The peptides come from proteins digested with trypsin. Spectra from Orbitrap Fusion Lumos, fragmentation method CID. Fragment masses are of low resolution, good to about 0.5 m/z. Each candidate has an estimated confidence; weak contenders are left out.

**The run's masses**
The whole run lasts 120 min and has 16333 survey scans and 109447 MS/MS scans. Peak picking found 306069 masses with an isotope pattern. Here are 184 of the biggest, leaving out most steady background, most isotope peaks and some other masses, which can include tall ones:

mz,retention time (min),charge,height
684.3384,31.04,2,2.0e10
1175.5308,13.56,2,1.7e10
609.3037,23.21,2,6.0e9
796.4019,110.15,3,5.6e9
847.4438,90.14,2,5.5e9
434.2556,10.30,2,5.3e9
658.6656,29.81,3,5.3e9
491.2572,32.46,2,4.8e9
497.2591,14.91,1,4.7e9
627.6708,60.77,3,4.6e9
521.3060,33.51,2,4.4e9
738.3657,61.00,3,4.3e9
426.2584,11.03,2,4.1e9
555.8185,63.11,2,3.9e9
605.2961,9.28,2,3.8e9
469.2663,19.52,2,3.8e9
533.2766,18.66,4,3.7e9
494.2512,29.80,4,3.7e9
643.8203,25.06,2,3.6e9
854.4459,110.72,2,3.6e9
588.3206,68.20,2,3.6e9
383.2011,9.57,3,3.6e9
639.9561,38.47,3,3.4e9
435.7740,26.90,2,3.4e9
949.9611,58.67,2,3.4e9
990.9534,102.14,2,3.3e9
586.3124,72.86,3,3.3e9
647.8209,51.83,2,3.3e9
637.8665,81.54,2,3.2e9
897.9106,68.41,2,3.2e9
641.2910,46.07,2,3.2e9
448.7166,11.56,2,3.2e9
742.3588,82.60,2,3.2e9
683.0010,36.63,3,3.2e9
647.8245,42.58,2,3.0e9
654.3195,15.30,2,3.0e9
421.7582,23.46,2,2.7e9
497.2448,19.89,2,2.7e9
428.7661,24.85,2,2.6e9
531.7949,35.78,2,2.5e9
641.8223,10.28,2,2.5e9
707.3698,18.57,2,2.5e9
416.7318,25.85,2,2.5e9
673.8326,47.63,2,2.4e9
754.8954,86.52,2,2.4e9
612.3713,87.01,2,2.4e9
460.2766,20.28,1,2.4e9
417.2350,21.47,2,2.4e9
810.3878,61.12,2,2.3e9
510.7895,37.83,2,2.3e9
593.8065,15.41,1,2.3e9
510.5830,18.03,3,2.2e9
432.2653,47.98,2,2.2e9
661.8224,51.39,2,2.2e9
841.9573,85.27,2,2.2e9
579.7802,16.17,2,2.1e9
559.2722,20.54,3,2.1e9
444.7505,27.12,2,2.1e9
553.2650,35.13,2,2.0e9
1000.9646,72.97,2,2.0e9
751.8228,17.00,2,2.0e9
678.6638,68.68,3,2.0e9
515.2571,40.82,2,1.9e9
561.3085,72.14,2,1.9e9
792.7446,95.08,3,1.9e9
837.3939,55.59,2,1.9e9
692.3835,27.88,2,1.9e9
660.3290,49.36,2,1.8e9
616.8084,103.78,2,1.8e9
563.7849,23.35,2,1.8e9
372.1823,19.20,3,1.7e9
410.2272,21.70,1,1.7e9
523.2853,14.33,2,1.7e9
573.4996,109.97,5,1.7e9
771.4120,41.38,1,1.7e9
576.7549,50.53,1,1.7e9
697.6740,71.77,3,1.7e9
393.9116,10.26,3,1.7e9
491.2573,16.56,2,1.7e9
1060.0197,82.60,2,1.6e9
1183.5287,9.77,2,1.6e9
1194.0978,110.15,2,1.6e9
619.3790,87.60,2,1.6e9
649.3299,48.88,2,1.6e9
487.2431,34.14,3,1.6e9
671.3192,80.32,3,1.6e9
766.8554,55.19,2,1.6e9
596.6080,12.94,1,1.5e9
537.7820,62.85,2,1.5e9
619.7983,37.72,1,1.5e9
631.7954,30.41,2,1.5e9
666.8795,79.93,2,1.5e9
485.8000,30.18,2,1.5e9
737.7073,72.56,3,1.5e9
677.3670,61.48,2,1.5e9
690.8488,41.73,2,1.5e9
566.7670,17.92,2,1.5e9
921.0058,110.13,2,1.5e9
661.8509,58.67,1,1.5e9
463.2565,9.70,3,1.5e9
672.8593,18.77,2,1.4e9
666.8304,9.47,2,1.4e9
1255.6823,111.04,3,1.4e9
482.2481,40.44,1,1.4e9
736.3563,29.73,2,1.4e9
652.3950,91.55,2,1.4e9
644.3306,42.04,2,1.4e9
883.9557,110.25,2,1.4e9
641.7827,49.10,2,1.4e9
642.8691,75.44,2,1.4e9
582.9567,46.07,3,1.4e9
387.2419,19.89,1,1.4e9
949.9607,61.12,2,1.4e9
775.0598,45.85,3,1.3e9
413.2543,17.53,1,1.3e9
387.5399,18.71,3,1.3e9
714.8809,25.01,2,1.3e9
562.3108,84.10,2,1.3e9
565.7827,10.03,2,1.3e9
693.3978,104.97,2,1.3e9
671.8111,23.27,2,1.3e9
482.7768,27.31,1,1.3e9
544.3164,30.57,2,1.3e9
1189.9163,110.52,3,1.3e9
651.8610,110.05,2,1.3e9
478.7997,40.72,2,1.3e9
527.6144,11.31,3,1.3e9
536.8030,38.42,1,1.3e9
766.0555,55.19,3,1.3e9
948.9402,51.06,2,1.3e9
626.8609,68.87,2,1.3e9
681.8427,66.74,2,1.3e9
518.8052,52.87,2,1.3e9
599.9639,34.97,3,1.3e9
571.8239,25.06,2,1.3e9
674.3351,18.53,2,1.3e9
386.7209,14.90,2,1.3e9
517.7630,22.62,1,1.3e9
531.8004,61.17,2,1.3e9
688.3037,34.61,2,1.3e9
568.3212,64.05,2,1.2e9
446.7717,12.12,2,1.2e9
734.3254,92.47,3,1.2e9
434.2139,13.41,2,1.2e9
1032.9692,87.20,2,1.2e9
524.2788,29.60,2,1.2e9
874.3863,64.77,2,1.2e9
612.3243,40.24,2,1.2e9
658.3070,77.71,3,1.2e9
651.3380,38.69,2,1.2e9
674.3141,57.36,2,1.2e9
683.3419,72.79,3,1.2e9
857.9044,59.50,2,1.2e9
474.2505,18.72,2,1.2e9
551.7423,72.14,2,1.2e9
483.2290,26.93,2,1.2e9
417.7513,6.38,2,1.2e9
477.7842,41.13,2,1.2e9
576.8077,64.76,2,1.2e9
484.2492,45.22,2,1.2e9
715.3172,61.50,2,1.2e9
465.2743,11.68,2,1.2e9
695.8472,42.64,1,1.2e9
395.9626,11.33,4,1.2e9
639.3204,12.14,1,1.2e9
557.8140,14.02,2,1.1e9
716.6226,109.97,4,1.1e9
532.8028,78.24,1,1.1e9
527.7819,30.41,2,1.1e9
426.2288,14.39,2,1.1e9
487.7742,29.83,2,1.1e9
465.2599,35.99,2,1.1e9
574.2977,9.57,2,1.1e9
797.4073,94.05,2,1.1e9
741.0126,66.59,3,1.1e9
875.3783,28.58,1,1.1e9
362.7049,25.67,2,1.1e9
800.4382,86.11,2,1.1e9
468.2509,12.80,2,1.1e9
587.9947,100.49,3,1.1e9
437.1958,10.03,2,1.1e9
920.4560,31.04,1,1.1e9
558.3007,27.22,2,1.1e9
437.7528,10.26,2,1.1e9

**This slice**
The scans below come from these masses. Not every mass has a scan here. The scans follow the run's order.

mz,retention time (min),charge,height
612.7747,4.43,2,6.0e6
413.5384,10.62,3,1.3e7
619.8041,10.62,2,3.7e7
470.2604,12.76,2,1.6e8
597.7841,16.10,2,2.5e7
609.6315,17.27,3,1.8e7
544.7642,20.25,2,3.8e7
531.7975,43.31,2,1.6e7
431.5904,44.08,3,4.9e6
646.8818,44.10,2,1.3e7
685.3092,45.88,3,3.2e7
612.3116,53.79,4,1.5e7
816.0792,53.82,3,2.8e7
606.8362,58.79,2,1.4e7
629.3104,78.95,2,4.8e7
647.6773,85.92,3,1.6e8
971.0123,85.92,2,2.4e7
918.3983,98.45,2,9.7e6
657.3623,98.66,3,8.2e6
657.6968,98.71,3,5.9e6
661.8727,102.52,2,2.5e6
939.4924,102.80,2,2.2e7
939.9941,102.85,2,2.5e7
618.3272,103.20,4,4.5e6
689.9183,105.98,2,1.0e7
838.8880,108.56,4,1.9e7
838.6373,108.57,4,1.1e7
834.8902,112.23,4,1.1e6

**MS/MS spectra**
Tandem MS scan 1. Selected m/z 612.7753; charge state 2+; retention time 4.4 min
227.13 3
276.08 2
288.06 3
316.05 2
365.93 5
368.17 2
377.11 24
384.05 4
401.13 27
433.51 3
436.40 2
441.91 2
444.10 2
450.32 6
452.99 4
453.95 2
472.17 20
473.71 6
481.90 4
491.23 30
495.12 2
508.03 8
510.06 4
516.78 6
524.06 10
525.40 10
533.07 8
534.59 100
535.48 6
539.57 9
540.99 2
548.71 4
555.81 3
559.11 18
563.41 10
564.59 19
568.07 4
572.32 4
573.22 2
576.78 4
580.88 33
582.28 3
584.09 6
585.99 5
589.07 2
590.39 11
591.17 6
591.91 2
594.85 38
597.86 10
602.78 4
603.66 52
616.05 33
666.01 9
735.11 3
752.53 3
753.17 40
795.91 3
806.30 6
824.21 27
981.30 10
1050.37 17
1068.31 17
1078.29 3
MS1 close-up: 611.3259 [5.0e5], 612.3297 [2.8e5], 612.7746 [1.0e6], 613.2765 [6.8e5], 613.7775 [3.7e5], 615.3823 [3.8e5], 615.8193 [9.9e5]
Ranking:
* GVSC(+125.05)HGSAPER (0.99)
Fragment assignments: y7 2+ or b7 2+ (377.11), y3-NH3 (384.05), y3 (401.13), a4 (444.10), y4 or b4 (472.17), y8 2+ (491.23), y9 2+ (534.59), y5 (559.11), precursor-H2O 2+ (603.66), y6 (616.05), b6 (666.01), y7 or b7 (753.17), b8-H2O (806.30), b8 (824.21), y8 (981.30), b10 or y9-H2O (1050.37), y9 (1068.31)

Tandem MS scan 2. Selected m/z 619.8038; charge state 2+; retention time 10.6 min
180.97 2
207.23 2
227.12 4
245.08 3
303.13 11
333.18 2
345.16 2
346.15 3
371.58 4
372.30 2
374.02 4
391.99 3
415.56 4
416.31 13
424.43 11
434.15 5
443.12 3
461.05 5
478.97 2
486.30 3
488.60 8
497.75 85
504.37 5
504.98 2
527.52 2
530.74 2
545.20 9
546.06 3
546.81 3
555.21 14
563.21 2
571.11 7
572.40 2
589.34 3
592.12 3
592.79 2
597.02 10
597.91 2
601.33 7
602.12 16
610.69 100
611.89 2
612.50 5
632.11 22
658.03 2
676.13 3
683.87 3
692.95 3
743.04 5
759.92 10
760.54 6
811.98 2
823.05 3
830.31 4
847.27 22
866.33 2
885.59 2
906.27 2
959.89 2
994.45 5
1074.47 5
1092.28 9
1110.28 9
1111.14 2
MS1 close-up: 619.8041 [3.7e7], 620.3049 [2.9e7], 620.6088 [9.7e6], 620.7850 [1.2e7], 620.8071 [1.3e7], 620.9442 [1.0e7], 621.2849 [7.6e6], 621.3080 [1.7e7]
Ranking:
* EDFSQSELRK (0.99)
Fragment assignments: b2 (245.08), y2 (303.13), b3-H2O (374.02), b3 (391.99), y3 (416.31), y7 2+ (424.43), b4-H2O (461.05), y8-H2O 2+ (488.60), y8 2+ (497.75), y4 (545.20), y4 isotope (546.06), y9 2+ (555.21), precursor-H2O 2+ (610.69), y5 (632.11), b6-H2O (676.13), y7-NH3 (830.31), y7 (847.27), y8 (994.45), b9-H2O (1074.47), b9 (1092.28)

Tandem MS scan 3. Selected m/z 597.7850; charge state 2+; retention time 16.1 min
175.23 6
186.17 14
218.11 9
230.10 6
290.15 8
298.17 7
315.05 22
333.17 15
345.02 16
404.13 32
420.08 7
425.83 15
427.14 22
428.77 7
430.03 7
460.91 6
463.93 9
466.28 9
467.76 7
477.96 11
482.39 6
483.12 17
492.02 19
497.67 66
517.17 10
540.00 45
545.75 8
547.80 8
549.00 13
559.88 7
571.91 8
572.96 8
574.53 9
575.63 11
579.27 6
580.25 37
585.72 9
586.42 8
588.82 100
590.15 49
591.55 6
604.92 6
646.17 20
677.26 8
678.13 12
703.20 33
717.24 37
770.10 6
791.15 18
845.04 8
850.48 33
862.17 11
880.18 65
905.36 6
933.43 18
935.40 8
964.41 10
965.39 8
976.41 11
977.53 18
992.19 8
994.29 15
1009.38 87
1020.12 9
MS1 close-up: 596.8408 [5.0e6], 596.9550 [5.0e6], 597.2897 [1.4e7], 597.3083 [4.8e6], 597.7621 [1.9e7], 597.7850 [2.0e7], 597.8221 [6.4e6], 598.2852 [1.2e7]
Ranking:
* GQEYAEIAADK (0.99)
Fragment assignments: b2 (186.17), b3-NH3 (298.17), b3 (315.05), y3 (333.17), y4 (404.13), b4-NH3 (460.91), b4 (477.96), y5 (517.17), b5 (549.00), precursor-H2O 2+ (588.82), y6 (646.17), b6 (678.13), y7 (717.24), b7 (791.15), b8 (862.17), y8 (880.18), a9 (905.36), b9 (933.43), y9 (1009.38)

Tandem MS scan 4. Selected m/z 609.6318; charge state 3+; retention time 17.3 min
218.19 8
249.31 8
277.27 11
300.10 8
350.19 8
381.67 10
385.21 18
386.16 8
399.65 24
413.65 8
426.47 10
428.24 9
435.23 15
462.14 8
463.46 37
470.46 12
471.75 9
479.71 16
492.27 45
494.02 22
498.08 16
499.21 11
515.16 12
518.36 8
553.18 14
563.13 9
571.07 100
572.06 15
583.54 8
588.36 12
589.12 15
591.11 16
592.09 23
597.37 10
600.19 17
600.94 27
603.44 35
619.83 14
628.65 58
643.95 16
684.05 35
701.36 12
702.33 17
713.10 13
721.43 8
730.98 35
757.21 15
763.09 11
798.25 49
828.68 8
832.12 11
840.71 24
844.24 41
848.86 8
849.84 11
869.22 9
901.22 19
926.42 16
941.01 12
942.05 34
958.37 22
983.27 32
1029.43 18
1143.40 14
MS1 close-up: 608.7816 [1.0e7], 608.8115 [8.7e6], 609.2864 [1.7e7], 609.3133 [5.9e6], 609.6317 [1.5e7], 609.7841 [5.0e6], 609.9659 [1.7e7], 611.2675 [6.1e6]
Ranking:
* SRC(+125.05)TASLGGANLGETHK (0.99)
Fragment assignments: y3 (385.21), y7 2+ (399.65), y8 2+ (435.23), y9 2+ (463.46), b9 2+ (479.71), y10 2+ (492.27), b10 2+ (515.16), y5-H2O (553.18), b11-H2O 2+ (563.13), y5 (571.07), y12 2+ (592.09), precursor-H2O 3+ (603.44), b12 2+ (628.65), b5 (643.95), y6 (684.05), b6 (730.98), y7 (798.25), b16 2+ (840.71), b7 (844.24), y8 (869.22), b8 (901.22), y9 (926.42), b9 (958.37), y10 (983.27), b10 (1029.43), b11 (1143.40)

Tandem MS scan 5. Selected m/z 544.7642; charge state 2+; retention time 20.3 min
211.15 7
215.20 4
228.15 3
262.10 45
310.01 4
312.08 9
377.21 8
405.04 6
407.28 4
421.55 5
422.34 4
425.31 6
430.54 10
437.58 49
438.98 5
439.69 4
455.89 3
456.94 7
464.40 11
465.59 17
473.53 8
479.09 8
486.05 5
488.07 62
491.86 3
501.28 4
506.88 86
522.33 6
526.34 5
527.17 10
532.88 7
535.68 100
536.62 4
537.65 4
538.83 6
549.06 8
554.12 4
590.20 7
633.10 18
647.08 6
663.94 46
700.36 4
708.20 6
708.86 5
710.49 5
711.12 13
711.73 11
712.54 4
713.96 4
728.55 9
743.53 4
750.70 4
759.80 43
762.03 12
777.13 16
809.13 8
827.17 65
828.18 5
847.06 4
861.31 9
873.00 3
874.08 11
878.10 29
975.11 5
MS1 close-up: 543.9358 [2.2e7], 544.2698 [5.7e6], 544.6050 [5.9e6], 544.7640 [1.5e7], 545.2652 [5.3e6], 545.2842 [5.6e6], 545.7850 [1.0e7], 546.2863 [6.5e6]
Ranking:
* LPTIDGDDSR (0.99)
Fragment assignments: b2 (211.15), y2 (262.10), b3 (312.08), y3 (377.21), b4 (425.31), y8-H2O 2+ (430.54), y9 2+ (488.07), precursor-H2O 2+ (535.68), y5 (549.06), y6-NH3 (647.08), y6 (663.94), y7 (777.13), b8-H2O (809.13), b8 (827.17), b8 isotope (828.18), y8-NH3 (861.31), y8 (878.10)

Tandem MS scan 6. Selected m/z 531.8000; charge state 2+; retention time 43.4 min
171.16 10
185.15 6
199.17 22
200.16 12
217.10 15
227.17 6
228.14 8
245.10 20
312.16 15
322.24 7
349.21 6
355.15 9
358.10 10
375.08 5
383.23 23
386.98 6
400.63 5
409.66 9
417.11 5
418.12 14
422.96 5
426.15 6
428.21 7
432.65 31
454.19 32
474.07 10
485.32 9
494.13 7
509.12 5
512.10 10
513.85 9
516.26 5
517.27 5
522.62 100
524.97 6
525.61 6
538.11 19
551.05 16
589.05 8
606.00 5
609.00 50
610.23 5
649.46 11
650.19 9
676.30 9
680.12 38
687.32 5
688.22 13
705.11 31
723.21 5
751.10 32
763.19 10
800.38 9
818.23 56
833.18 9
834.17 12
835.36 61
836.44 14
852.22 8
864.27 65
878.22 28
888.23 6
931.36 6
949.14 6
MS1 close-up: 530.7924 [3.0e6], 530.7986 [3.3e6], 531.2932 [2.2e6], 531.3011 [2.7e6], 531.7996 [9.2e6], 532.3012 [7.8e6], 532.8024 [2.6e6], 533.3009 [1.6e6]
Ranking:
* VVLAAADTFR (0.99)
Fragment assignments: a2 (171.16), b2 (199.17), b3 (312.16), y2 (322.24), a4 (355.15), b4 (383.23), y3 (422.96), a5 (426.15), y8 2+ (432.65), b5 (454.19), precursor-H2O 2+ (522.62), y4 (538.11), y5 (609.00), y6 (680.12), b8-H2O (723.21), y7 (751.10), y8 (864.27), b9 (888.23)

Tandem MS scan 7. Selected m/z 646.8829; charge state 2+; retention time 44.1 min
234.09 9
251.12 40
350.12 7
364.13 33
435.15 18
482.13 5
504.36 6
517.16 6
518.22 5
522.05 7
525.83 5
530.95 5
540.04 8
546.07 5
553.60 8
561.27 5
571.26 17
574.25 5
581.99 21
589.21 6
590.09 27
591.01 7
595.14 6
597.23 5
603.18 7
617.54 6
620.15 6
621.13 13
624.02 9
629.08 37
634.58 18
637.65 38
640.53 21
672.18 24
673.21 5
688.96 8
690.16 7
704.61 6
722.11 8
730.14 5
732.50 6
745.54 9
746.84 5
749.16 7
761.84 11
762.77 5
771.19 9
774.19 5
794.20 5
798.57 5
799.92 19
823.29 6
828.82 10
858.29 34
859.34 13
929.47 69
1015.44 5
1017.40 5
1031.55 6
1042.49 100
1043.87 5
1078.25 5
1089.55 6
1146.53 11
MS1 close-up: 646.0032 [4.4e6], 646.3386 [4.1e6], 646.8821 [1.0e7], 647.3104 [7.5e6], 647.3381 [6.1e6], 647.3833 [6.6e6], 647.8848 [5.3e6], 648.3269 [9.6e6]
Ranking:
* IHLASVTPIVDK (0.99)
Fragment assignments: b2 (251.12), b3 (364.13), b4 (435.15), b5-H2O (504.36), y5 (571.26), y11 2+ (590.09), b6-H2O (603.18), b6 (621.13), precursor-H2O 2+ (637.65), y6 (672.18), y6 isotope (673.21), y7 (771.19), y8 (858.29), y8 isotope (859.34), y9 (929.47), b10 (1031.55), y10 (1042.49), b11 (1146.53)

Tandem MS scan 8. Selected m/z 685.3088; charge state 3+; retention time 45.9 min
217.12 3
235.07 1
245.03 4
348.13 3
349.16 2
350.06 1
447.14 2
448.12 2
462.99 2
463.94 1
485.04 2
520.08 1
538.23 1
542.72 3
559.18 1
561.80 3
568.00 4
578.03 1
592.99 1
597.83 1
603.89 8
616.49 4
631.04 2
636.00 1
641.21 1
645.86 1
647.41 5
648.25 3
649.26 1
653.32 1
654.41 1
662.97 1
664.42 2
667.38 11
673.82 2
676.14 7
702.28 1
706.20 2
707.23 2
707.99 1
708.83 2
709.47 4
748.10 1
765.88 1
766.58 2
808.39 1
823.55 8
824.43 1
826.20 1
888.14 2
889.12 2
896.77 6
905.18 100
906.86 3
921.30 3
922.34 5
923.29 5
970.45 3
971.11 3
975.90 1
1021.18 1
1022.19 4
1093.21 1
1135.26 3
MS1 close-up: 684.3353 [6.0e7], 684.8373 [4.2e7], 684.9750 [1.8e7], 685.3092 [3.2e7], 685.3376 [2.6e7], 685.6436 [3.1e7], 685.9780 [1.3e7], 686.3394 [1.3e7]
Ranking:
* LMYNNGEFPEYDRYNK isolated at M+1 (0.99)
Fragment assignments: a2 (217.12), b2 (245.03), y5 2+ (348.13), y8 2+ (542.72), y14 3+ (603.89), y9 2+ (616.49), y15 3+ (647.41), y11 2+ (709.47), y13 2+ (823.55), y14 2+ (905.18)

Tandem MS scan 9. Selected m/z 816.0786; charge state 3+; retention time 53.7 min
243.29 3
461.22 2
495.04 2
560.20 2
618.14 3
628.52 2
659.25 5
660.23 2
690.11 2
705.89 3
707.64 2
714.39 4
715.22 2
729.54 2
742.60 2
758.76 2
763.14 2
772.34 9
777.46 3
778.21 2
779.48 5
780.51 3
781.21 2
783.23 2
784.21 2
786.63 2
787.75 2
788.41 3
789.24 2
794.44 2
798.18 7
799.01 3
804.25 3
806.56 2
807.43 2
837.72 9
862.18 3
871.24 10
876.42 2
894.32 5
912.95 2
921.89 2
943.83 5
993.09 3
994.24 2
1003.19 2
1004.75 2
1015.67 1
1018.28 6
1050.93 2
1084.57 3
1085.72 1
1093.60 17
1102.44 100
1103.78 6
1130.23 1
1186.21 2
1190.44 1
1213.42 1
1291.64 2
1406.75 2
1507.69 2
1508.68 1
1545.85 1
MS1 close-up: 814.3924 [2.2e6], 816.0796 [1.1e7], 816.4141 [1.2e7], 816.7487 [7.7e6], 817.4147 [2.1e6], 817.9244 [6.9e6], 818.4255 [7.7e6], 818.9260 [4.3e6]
Ranking:
* NKPTYTPHTDTGDFVIVVNAEK (0.99)
Fragment assignments: b2 (243.29), y4 (461.22), y6 (659.25), y6 isotope (660.23), b13-H2O 2+ (705.89), y7 (772.34), b14-H2O 2+ (779.48), b14 2+ (788.41), b15 2+ (837.72), y8 or y16 2+ (871.24), b16 2+ (894.32), b17 2+ (943.83), y20-H2O 2+ (1093.60), y20 2+ (1102.44), y12 (1291.64), y13 (1406.75), y14 (1507.69), y14 isotope (1508.68)

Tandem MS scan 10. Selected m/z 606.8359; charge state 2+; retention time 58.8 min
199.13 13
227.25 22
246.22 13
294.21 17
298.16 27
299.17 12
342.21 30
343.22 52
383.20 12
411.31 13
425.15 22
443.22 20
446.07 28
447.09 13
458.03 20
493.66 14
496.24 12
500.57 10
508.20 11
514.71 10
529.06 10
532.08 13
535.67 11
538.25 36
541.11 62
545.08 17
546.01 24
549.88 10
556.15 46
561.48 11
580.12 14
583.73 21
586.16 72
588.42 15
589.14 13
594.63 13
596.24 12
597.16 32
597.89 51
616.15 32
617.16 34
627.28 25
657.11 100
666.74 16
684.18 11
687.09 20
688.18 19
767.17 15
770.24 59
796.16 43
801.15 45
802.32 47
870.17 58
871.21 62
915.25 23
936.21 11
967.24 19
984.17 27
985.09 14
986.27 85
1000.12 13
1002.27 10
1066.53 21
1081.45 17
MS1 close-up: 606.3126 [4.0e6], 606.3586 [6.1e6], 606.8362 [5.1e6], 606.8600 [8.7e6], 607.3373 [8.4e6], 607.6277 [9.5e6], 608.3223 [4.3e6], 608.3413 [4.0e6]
Ranking:
* MPLTIAGADPVK (0.99)
Fragment assignments: y2 (246.22), b3 (342.21), y3 (343.22), b4-H2O (425.15), b4 (443.22), y4 (458.03), y5 (529.06), b5-H2O (538.25), y11 2+ (541.11), b5 (556.15), y6 (586.16), precursor-H2O 2+ (597.89), b6 (627.28), y7 (657.11), b7 (684.18), y8 (770.24), b9 (870.17), y9 (871.21), b10 (967.24), b11 (1066.53), y11 (1081.45)

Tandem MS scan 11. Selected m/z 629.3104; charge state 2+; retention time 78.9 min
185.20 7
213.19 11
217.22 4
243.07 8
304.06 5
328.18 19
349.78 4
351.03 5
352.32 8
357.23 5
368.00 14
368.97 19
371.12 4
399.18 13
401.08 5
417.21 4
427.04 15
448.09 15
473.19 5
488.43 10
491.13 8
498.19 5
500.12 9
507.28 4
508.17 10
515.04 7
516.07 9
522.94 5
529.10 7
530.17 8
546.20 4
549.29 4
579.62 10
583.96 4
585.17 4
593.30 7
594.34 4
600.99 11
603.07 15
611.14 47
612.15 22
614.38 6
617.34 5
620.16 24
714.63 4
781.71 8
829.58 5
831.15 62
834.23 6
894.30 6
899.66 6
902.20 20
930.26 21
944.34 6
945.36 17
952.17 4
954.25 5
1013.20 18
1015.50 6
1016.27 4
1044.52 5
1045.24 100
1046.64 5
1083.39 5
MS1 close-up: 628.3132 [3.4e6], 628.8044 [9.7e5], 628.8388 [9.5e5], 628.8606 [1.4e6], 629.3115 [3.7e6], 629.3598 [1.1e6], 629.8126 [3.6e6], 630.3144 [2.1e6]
Ranking:
* VLDVC(+125.05)DALER (0.99)
Fragment assignments: b2 (213.19), y2 (304.06), b3 (328.18), a4 or y3-H2O (399.18), y3 (417.21), b4 (427.04), y9 2+ (579.62), y5-H2O (585.17), y5 (603.07), precursor-H2O 2+ (620.16), y6 (831.15), y7 (930.26), b8 (954.25), y8 (1045.24), b9 (1083.39)

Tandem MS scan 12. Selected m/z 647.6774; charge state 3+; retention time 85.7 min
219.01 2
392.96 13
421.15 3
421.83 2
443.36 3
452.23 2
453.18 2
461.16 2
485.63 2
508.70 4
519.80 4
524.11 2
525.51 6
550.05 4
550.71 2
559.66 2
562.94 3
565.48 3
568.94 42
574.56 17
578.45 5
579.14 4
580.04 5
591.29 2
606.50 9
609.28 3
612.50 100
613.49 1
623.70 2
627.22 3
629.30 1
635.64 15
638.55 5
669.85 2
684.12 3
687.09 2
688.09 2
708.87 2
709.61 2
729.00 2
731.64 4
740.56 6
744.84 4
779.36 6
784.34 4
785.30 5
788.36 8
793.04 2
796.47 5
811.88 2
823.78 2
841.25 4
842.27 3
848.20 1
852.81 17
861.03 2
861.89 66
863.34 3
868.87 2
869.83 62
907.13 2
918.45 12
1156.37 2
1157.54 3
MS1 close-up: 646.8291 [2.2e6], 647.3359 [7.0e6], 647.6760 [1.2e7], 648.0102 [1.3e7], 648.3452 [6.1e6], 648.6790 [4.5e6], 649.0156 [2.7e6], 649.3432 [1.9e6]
Ranking:
* RPGGHLVSVLNSAEASFLS (0.99)
Fragment assignments: y2 (219.01), b9 2+ (452.23), b12 2+ (609.28), b15 2+ (744.84), b16 2+ (788.36), b17-H2O 2+ (852.81), b17 2+ (861.89), b18 2+ (918.45)

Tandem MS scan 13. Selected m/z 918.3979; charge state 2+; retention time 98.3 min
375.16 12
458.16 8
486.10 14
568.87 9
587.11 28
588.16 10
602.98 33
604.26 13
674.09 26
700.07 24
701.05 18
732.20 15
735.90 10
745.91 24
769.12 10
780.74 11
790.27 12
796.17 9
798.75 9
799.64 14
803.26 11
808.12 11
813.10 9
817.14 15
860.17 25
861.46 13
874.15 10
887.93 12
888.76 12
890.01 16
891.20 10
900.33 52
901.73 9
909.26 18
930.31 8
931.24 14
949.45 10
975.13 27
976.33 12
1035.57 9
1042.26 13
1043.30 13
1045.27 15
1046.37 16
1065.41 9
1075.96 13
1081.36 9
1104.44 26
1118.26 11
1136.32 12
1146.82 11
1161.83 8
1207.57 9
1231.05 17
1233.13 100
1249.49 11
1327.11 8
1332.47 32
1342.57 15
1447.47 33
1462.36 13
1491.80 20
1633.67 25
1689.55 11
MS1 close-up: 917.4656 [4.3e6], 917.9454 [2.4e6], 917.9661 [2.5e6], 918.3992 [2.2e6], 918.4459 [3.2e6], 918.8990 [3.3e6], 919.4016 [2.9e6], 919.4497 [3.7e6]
Ranking:
* FGALDVEEDWAC(+125.05)EAR (0.99)
Fragment assignments: y3 (375.16), b5-H2O (486.10), y4 or b6 (602.98), y5 (674.09), b7 (732.20), y12 2+ (780.74), y6 (860.17), precursor-H2O 2+ (909.26), y7 (975.13), y8 (1104.44), y9 (1233.13), y10 (1332.47), y11 (1447.47)

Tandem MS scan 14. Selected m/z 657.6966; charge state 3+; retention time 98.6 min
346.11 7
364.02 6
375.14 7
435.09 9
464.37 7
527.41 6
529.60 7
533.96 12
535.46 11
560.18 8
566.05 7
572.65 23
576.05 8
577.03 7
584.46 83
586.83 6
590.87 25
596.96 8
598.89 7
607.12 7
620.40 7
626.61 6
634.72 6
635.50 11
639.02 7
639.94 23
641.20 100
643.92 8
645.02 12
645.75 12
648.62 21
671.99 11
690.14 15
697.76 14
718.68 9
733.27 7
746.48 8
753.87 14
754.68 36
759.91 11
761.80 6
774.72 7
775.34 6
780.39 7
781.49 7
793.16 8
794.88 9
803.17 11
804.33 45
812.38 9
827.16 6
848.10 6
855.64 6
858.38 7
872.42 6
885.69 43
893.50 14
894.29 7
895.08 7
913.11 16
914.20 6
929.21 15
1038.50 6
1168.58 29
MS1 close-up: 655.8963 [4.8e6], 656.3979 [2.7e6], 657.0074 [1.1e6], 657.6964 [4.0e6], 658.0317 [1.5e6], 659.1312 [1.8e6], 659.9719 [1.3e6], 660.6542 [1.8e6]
Ranking:
* LSYVNLIPYNPVAEHIK isolated at M+1 (0.95)
Fragment assignments: b5-NH3 (560.18), y10 2+ (584.46), y15 3+ (590.87), y11 2+ (641.20), y12 2+ (697.76), y13 2+ (754.68), y14 2+ (804.33), y15 2+ (885.69), y16 2+ (929.21)

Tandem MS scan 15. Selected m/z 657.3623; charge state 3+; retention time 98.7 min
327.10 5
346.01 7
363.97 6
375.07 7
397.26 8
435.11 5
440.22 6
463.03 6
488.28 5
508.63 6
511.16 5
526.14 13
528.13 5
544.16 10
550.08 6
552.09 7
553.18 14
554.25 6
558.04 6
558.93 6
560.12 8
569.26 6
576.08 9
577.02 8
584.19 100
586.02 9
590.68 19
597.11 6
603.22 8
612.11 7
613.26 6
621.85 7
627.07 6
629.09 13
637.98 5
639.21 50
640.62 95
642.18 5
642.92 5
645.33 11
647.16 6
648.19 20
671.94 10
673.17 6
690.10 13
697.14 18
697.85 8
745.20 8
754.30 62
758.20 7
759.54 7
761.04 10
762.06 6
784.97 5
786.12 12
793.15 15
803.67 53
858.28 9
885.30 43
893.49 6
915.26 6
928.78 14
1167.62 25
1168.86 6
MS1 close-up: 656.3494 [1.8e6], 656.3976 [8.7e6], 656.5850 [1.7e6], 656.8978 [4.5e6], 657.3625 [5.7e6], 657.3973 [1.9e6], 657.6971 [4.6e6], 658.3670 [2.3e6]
Ranking:
* LSYVNLIPYNPVAEHIK (0.99)
Fragment assignments: b3-H2O (346.01), b3 (363.97), y3 or y7 2+ (397.26), b4 (463.03), y4 (526.14), b5-NH3 (560.12), y10 2+ (584.19), y15 3+ (590.68), y5 (597.11), y11 2+ (640.62), b6 (690.10), y12 2+ (697.14), y13 2+ (754.30), y7 (793.15), y14 2+ (803.67), y15 2+ (885.30), y16 2+ (928.78), y10 (1167.62)

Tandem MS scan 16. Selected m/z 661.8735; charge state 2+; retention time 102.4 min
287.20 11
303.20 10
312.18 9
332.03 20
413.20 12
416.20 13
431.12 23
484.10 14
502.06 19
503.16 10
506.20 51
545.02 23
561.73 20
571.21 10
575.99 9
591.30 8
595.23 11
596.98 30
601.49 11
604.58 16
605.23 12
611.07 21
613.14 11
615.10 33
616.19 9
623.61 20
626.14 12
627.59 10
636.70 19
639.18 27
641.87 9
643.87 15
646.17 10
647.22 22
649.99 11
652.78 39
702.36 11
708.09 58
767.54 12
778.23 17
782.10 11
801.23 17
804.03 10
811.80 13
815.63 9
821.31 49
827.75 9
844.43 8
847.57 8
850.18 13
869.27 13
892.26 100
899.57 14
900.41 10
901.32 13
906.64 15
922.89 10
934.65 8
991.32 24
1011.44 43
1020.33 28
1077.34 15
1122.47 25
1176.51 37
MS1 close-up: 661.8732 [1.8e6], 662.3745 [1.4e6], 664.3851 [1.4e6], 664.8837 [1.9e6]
Ranking:
* SLMVAIYELGVK (0.99)
Fragment assignments: y3 (303.20), b3 (332.03), y4 (416.20), b4 (431.12), b5-H2O (484.10), b5 (502.06), y5 (545.02), y10 2+ (561.73), b6 (615.10), b6 isotope (616.19), precursor-H2O 2+ (652.78), y6 (708.09), b7 (778.23), y7 (821.31), y8 (892.26), y9 (991.32), b9 (1020.33), b10 (1077.34), y10 (1122.47), b11 (1176.51)

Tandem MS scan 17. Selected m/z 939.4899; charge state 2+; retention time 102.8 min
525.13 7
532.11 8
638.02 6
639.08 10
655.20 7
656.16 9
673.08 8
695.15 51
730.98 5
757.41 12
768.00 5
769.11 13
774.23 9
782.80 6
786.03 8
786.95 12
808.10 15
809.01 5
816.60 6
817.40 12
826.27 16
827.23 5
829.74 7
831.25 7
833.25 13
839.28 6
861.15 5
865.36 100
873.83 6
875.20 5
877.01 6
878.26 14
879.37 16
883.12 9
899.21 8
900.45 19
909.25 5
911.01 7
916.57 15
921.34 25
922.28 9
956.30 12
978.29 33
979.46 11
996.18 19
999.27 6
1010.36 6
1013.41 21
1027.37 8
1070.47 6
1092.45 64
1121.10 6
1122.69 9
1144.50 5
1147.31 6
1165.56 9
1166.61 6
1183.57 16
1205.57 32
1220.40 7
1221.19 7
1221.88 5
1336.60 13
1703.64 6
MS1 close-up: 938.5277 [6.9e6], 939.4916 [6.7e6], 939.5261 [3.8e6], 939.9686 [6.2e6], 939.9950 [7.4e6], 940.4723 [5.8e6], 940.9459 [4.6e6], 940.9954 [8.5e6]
Ranking:
* LLSNNMINLGIYEEVR (0.99)
Fragment assignments: b5-NH3 (525.13), y4 (532.11), b6-H2O (655.20), b6-NH3 (656.16), y5 (695.15), y13 2+ (782.80), y14-H2O 2+ (817.40), y14 2+ (826.27), y7 (865.36), y15-H2O 2+ (873.83), y15 2+ (883.12), b8 (900.45), y8 (978.29), y8 isotope (979.46), b9 (1013.41), b10 (1070.47), y9 (1092.45), b11-H2O (1165.56), b11 (1183.57), y10 (1205.57), y11 (1336.60), b15 (1703.64)

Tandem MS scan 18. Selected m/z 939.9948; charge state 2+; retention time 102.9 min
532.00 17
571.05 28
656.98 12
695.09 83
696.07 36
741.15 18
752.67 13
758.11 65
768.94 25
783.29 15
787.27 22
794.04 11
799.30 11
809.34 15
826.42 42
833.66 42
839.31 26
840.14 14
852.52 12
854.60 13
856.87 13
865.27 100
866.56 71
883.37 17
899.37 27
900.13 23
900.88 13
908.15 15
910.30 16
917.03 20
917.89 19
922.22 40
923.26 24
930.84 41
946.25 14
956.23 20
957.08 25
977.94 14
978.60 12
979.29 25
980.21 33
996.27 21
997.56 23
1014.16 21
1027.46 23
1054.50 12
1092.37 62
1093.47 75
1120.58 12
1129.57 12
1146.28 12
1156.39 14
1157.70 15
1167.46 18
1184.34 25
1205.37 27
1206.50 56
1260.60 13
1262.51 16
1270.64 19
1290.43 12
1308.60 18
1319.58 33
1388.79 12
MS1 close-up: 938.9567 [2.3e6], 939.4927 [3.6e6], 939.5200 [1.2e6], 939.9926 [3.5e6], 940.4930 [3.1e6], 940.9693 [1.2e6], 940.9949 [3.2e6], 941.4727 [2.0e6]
Ranking:
* LLSN(+0.98)NMINLGIYEEVR (0.40)
* LLSNN(+0.98)MINLGIYEEVR (0.35)
* LLSNNMINLGIYEEVR isolated at M+1 (0.10)
* LLSNNMIN(+0.98)LGIYEEVR (0.05)
The 1 Da shift has two readings: isotope or deamidation.
Fragment assignments for the leading candidate: y4 (532.00), y5 (695.09), y5 isotope (696.07), y13 2+ (783.29), b7 (787.27), y7 (865.27), y15 2+ or b8-H2O (883.37), precursor-H2O 2+ (930.84), b9-H2O (996.27), y9 (1092.37), a11 (1156.39), b11-NH3 (1167.46), b11 (1184.34), y10 (1205.37)

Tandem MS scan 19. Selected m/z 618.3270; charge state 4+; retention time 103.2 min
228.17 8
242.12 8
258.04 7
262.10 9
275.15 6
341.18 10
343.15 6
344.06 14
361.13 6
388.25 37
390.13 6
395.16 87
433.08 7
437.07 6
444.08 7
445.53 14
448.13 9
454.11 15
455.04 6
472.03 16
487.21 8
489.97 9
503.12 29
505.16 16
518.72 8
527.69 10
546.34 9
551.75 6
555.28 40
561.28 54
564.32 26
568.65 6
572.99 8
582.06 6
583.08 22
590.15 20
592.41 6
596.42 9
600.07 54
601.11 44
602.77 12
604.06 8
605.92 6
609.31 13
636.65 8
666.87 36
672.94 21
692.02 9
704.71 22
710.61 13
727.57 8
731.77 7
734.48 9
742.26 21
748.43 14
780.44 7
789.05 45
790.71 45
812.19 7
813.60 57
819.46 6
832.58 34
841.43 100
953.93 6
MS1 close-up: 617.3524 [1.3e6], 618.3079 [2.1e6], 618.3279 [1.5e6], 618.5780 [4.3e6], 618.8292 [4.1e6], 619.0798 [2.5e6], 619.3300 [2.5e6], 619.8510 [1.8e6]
Ranking:
* LNILPDIHPHVAFITPQMEER (0.95)
Fragment assignments: b2 (228.17), b3 (341.18), y6 2+ (395.16), y3 (433.08), b4 (454.11), b4 isotope (455.04), b15 3+ (561.28), y4 (564.32), y5 (692.02), b13 2+ (734.48), y19 3+ (748.43), y6 (789.05), b14 2+ (790.71), b15-H2O 2+ (832.58), b15 2+ (841.43), b17 2+ (953.93)

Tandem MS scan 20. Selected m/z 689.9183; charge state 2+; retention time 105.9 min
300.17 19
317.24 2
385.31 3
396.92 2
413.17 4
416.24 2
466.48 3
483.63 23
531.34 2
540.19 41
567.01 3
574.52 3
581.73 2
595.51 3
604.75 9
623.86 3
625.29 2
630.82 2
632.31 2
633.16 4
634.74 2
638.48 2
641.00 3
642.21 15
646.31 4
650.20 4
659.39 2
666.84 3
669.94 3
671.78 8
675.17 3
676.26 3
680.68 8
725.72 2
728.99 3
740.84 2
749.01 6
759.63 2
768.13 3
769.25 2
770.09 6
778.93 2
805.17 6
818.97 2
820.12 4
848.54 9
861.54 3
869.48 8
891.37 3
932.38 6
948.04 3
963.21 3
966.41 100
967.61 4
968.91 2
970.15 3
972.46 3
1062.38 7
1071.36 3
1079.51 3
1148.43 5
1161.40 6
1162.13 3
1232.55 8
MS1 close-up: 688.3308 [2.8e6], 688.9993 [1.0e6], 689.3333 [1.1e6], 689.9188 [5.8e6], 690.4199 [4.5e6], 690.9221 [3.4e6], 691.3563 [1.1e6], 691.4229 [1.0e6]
Ranking:
* GIEIPVKPEVVAK (0.99)
Fragment assignments: b3 or y3-NH3 (300.17), y3 (317.24), b4 (413.17), y4 (416.24), y9 2+ (483.63), y10 2+ (540.19), y11 2+ (604.75), y6-NH3 (625.29), y6 (642.21), precursor-H2O 2+ (680.68), y8 (869.48), y9 (966.41), y10 (1079.51), b11 (1161.40), b12 (1232.55)

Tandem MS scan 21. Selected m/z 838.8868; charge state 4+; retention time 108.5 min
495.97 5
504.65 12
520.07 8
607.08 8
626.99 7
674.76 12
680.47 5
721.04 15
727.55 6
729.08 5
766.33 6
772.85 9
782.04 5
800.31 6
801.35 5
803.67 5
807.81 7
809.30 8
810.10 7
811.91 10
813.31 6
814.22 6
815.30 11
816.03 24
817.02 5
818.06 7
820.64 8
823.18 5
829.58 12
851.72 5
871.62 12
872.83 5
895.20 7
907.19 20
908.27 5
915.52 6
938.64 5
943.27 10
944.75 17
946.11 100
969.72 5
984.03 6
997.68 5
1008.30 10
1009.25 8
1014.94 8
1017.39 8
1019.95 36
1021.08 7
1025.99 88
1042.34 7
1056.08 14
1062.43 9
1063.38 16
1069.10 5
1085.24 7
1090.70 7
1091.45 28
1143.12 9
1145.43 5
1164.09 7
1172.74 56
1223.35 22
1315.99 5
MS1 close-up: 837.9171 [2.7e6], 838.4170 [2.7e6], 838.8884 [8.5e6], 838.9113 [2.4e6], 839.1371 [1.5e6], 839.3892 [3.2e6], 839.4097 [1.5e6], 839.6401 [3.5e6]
Ranking:
* YLDFIHVM(+15.99)TYDLHGSWEGYTGENSPLYK isolated at M+1 (0.95)
Fragment assignments: y9 2+ (504.65), y4 (520.07), y5 (607.08), y6 (721.04), y20 3+ or y13 2+ (772.85), y8 (907.19), y8 isotope (908.27), b24 3+ (944.75), y9 (1008.30), b26 3+ (1014.94), b8-H2O (1017.39), y26-H2O 3+ or y26-NH3 3+ (1019.95), y26 3+ (1025.99), b17 2+ (1062.43), b18 2+ (1091.45), b19 2+ (1172.74), b20 2+ or y21-H2O 2+ (1223.35), b22 2+ (1315.99)

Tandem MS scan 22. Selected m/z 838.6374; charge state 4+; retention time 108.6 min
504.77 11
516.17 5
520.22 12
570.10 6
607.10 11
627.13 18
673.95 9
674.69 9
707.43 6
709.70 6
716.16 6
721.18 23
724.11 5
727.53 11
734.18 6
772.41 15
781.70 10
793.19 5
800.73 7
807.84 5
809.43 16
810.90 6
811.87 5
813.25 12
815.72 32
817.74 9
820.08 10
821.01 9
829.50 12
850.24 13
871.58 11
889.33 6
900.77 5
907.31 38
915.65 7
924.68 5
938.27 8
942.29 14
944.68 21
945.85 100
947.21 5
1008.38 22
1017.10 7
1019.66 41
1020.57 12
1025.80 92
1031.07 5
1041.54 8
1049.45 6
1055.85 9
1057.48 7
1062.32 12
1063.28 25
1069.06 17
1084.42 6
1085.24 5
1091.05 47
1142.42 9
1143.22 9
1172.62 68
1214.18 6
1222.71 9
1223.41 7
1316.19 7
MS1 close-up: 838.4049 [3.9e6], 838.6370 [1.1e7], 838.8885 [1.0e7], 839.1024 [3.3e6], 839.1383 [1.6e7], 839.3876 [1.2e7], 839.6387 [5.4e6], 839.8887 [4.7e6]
Ranking:
* YLDFIHVM(+15.99)TYDLHGSWEGYTGENSPLYK (0.98)
Fragment assignments: y9 2+ (504.77), y4 (520.22), y5 (607.10), y6 (721.18), b18 3+ (727.53), y13 2+ (772.41), y14 2+ (815.72), y7 (850.24), y8-H2O (889.33), y8 (907.31), b24 3+ (944.68), y9 (1008.38), y26 3+ (1025.80), b17 2+ (1062.32), b27 3+ (1069.06), b18 2+ (1091.05), b19 2+ (1172.62)

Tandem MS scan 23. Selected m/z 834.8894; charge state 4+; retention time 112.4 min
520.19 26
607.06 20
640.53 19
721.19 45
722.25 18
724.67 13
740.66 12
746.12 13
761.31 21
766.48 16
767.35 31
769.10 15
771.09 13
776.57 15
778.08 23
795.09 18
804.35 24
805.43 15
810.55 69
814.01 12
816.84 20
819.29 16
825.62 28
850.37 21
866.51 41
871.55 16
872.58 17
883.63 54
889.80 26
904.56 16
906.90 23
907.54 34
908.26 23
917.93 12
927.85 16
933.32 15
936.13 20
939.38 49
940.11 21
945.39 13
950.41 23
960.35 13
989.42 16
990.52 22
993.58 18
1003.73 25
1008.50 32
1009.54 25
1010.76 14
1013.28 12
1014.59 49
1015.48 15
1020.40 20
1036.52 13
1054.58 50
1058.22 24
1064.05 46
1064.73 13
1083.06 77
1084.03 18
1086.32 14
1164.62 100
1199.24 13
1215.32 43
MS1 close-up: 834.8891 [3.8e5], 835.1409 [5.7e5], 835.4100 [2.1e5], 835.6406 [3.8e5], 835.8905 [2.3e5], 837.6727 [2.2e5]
Ranking:
* YLDFIHVMTYDLHGSWEGYTGENSPLYK isolated at M+1 (0.99)
Fragment assignments: y4 (520.19), y6 (721.19), y6 isotope (722.25), b20 3+ (810.55), y7 (850.37), y8 (907.54), b24 3+ (939.38), y9 (1008.50), y9 isotope (1009.54), b17 2+ (1054.58), b27 3+ (1064.05), b18 2+ (1083.06), b19 2+ (1164.62), b20 2+ (1215.32)

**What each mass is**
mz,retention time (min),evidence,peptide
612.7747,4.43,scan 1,GVSC(+125.05)HGSAPER
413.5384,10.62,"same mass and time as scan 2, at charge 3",EDFSQSELRK
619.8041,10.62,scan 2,EDFSQSELRK
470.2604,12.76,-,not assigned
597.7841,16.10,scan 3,GQEYAEIAADK
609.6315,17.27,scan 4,SRC(+125.05)TASLGGANLGETHK
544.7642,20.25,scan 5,LPTIDGDDSR
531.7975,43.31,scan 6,VVLAAADTFR
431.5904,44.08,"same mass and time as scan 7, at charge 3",IHLASVTPIVDK
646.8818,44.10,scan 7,IHLASVTPIVDK
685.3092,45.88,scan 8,LMYNNGEFPEYDRYNK isolated at M+1
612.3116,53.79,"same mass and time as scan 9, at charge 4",NKPTYTPHTDTGDFVIVVNAEK
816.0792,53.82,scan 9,NKPTYTPHTDTGDFVIVVNAEK
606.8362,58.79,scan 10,MPLTIAGADPVK
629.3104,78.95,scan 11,VLDVC(+125.05)DALER
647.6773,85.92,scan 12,RPGGHLVSVLNSAEASFLS
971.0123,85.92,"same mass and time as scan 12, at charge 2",RPGGHLVSVLNSAEASFLS
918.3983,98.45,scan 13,FGALDVEEDWAC(+125.05)EAR
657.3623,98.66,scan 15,LSYVNLIPYNPVAEHIK
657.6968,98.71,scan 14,LSYVNLIPYNPVAEHIK isolated at M+1
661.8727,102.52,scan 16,SLMVAIYELGVK
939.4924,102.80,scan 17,LLSNNMINLGIYEEVR
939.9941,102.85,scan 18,LLSN(+0.98)NMINLGIYEEVR (uncertain)
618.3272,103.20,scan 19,LNILPDIHPHVAFITPQMEER
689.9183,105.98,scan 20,GIEIPVKPEVVAK
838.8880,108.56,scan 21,YLDFIHVM(+15.99)TYDLHGSWEGYTGENSPLYK isolated at M+1
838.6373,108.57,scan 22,YLDFIHVM(+15.99)TYDLHGSWEGYTGENSPLYK
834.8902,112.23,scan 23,YLDFIHVMTYDLHGSWEGYTGENSPLYK isolated at M+1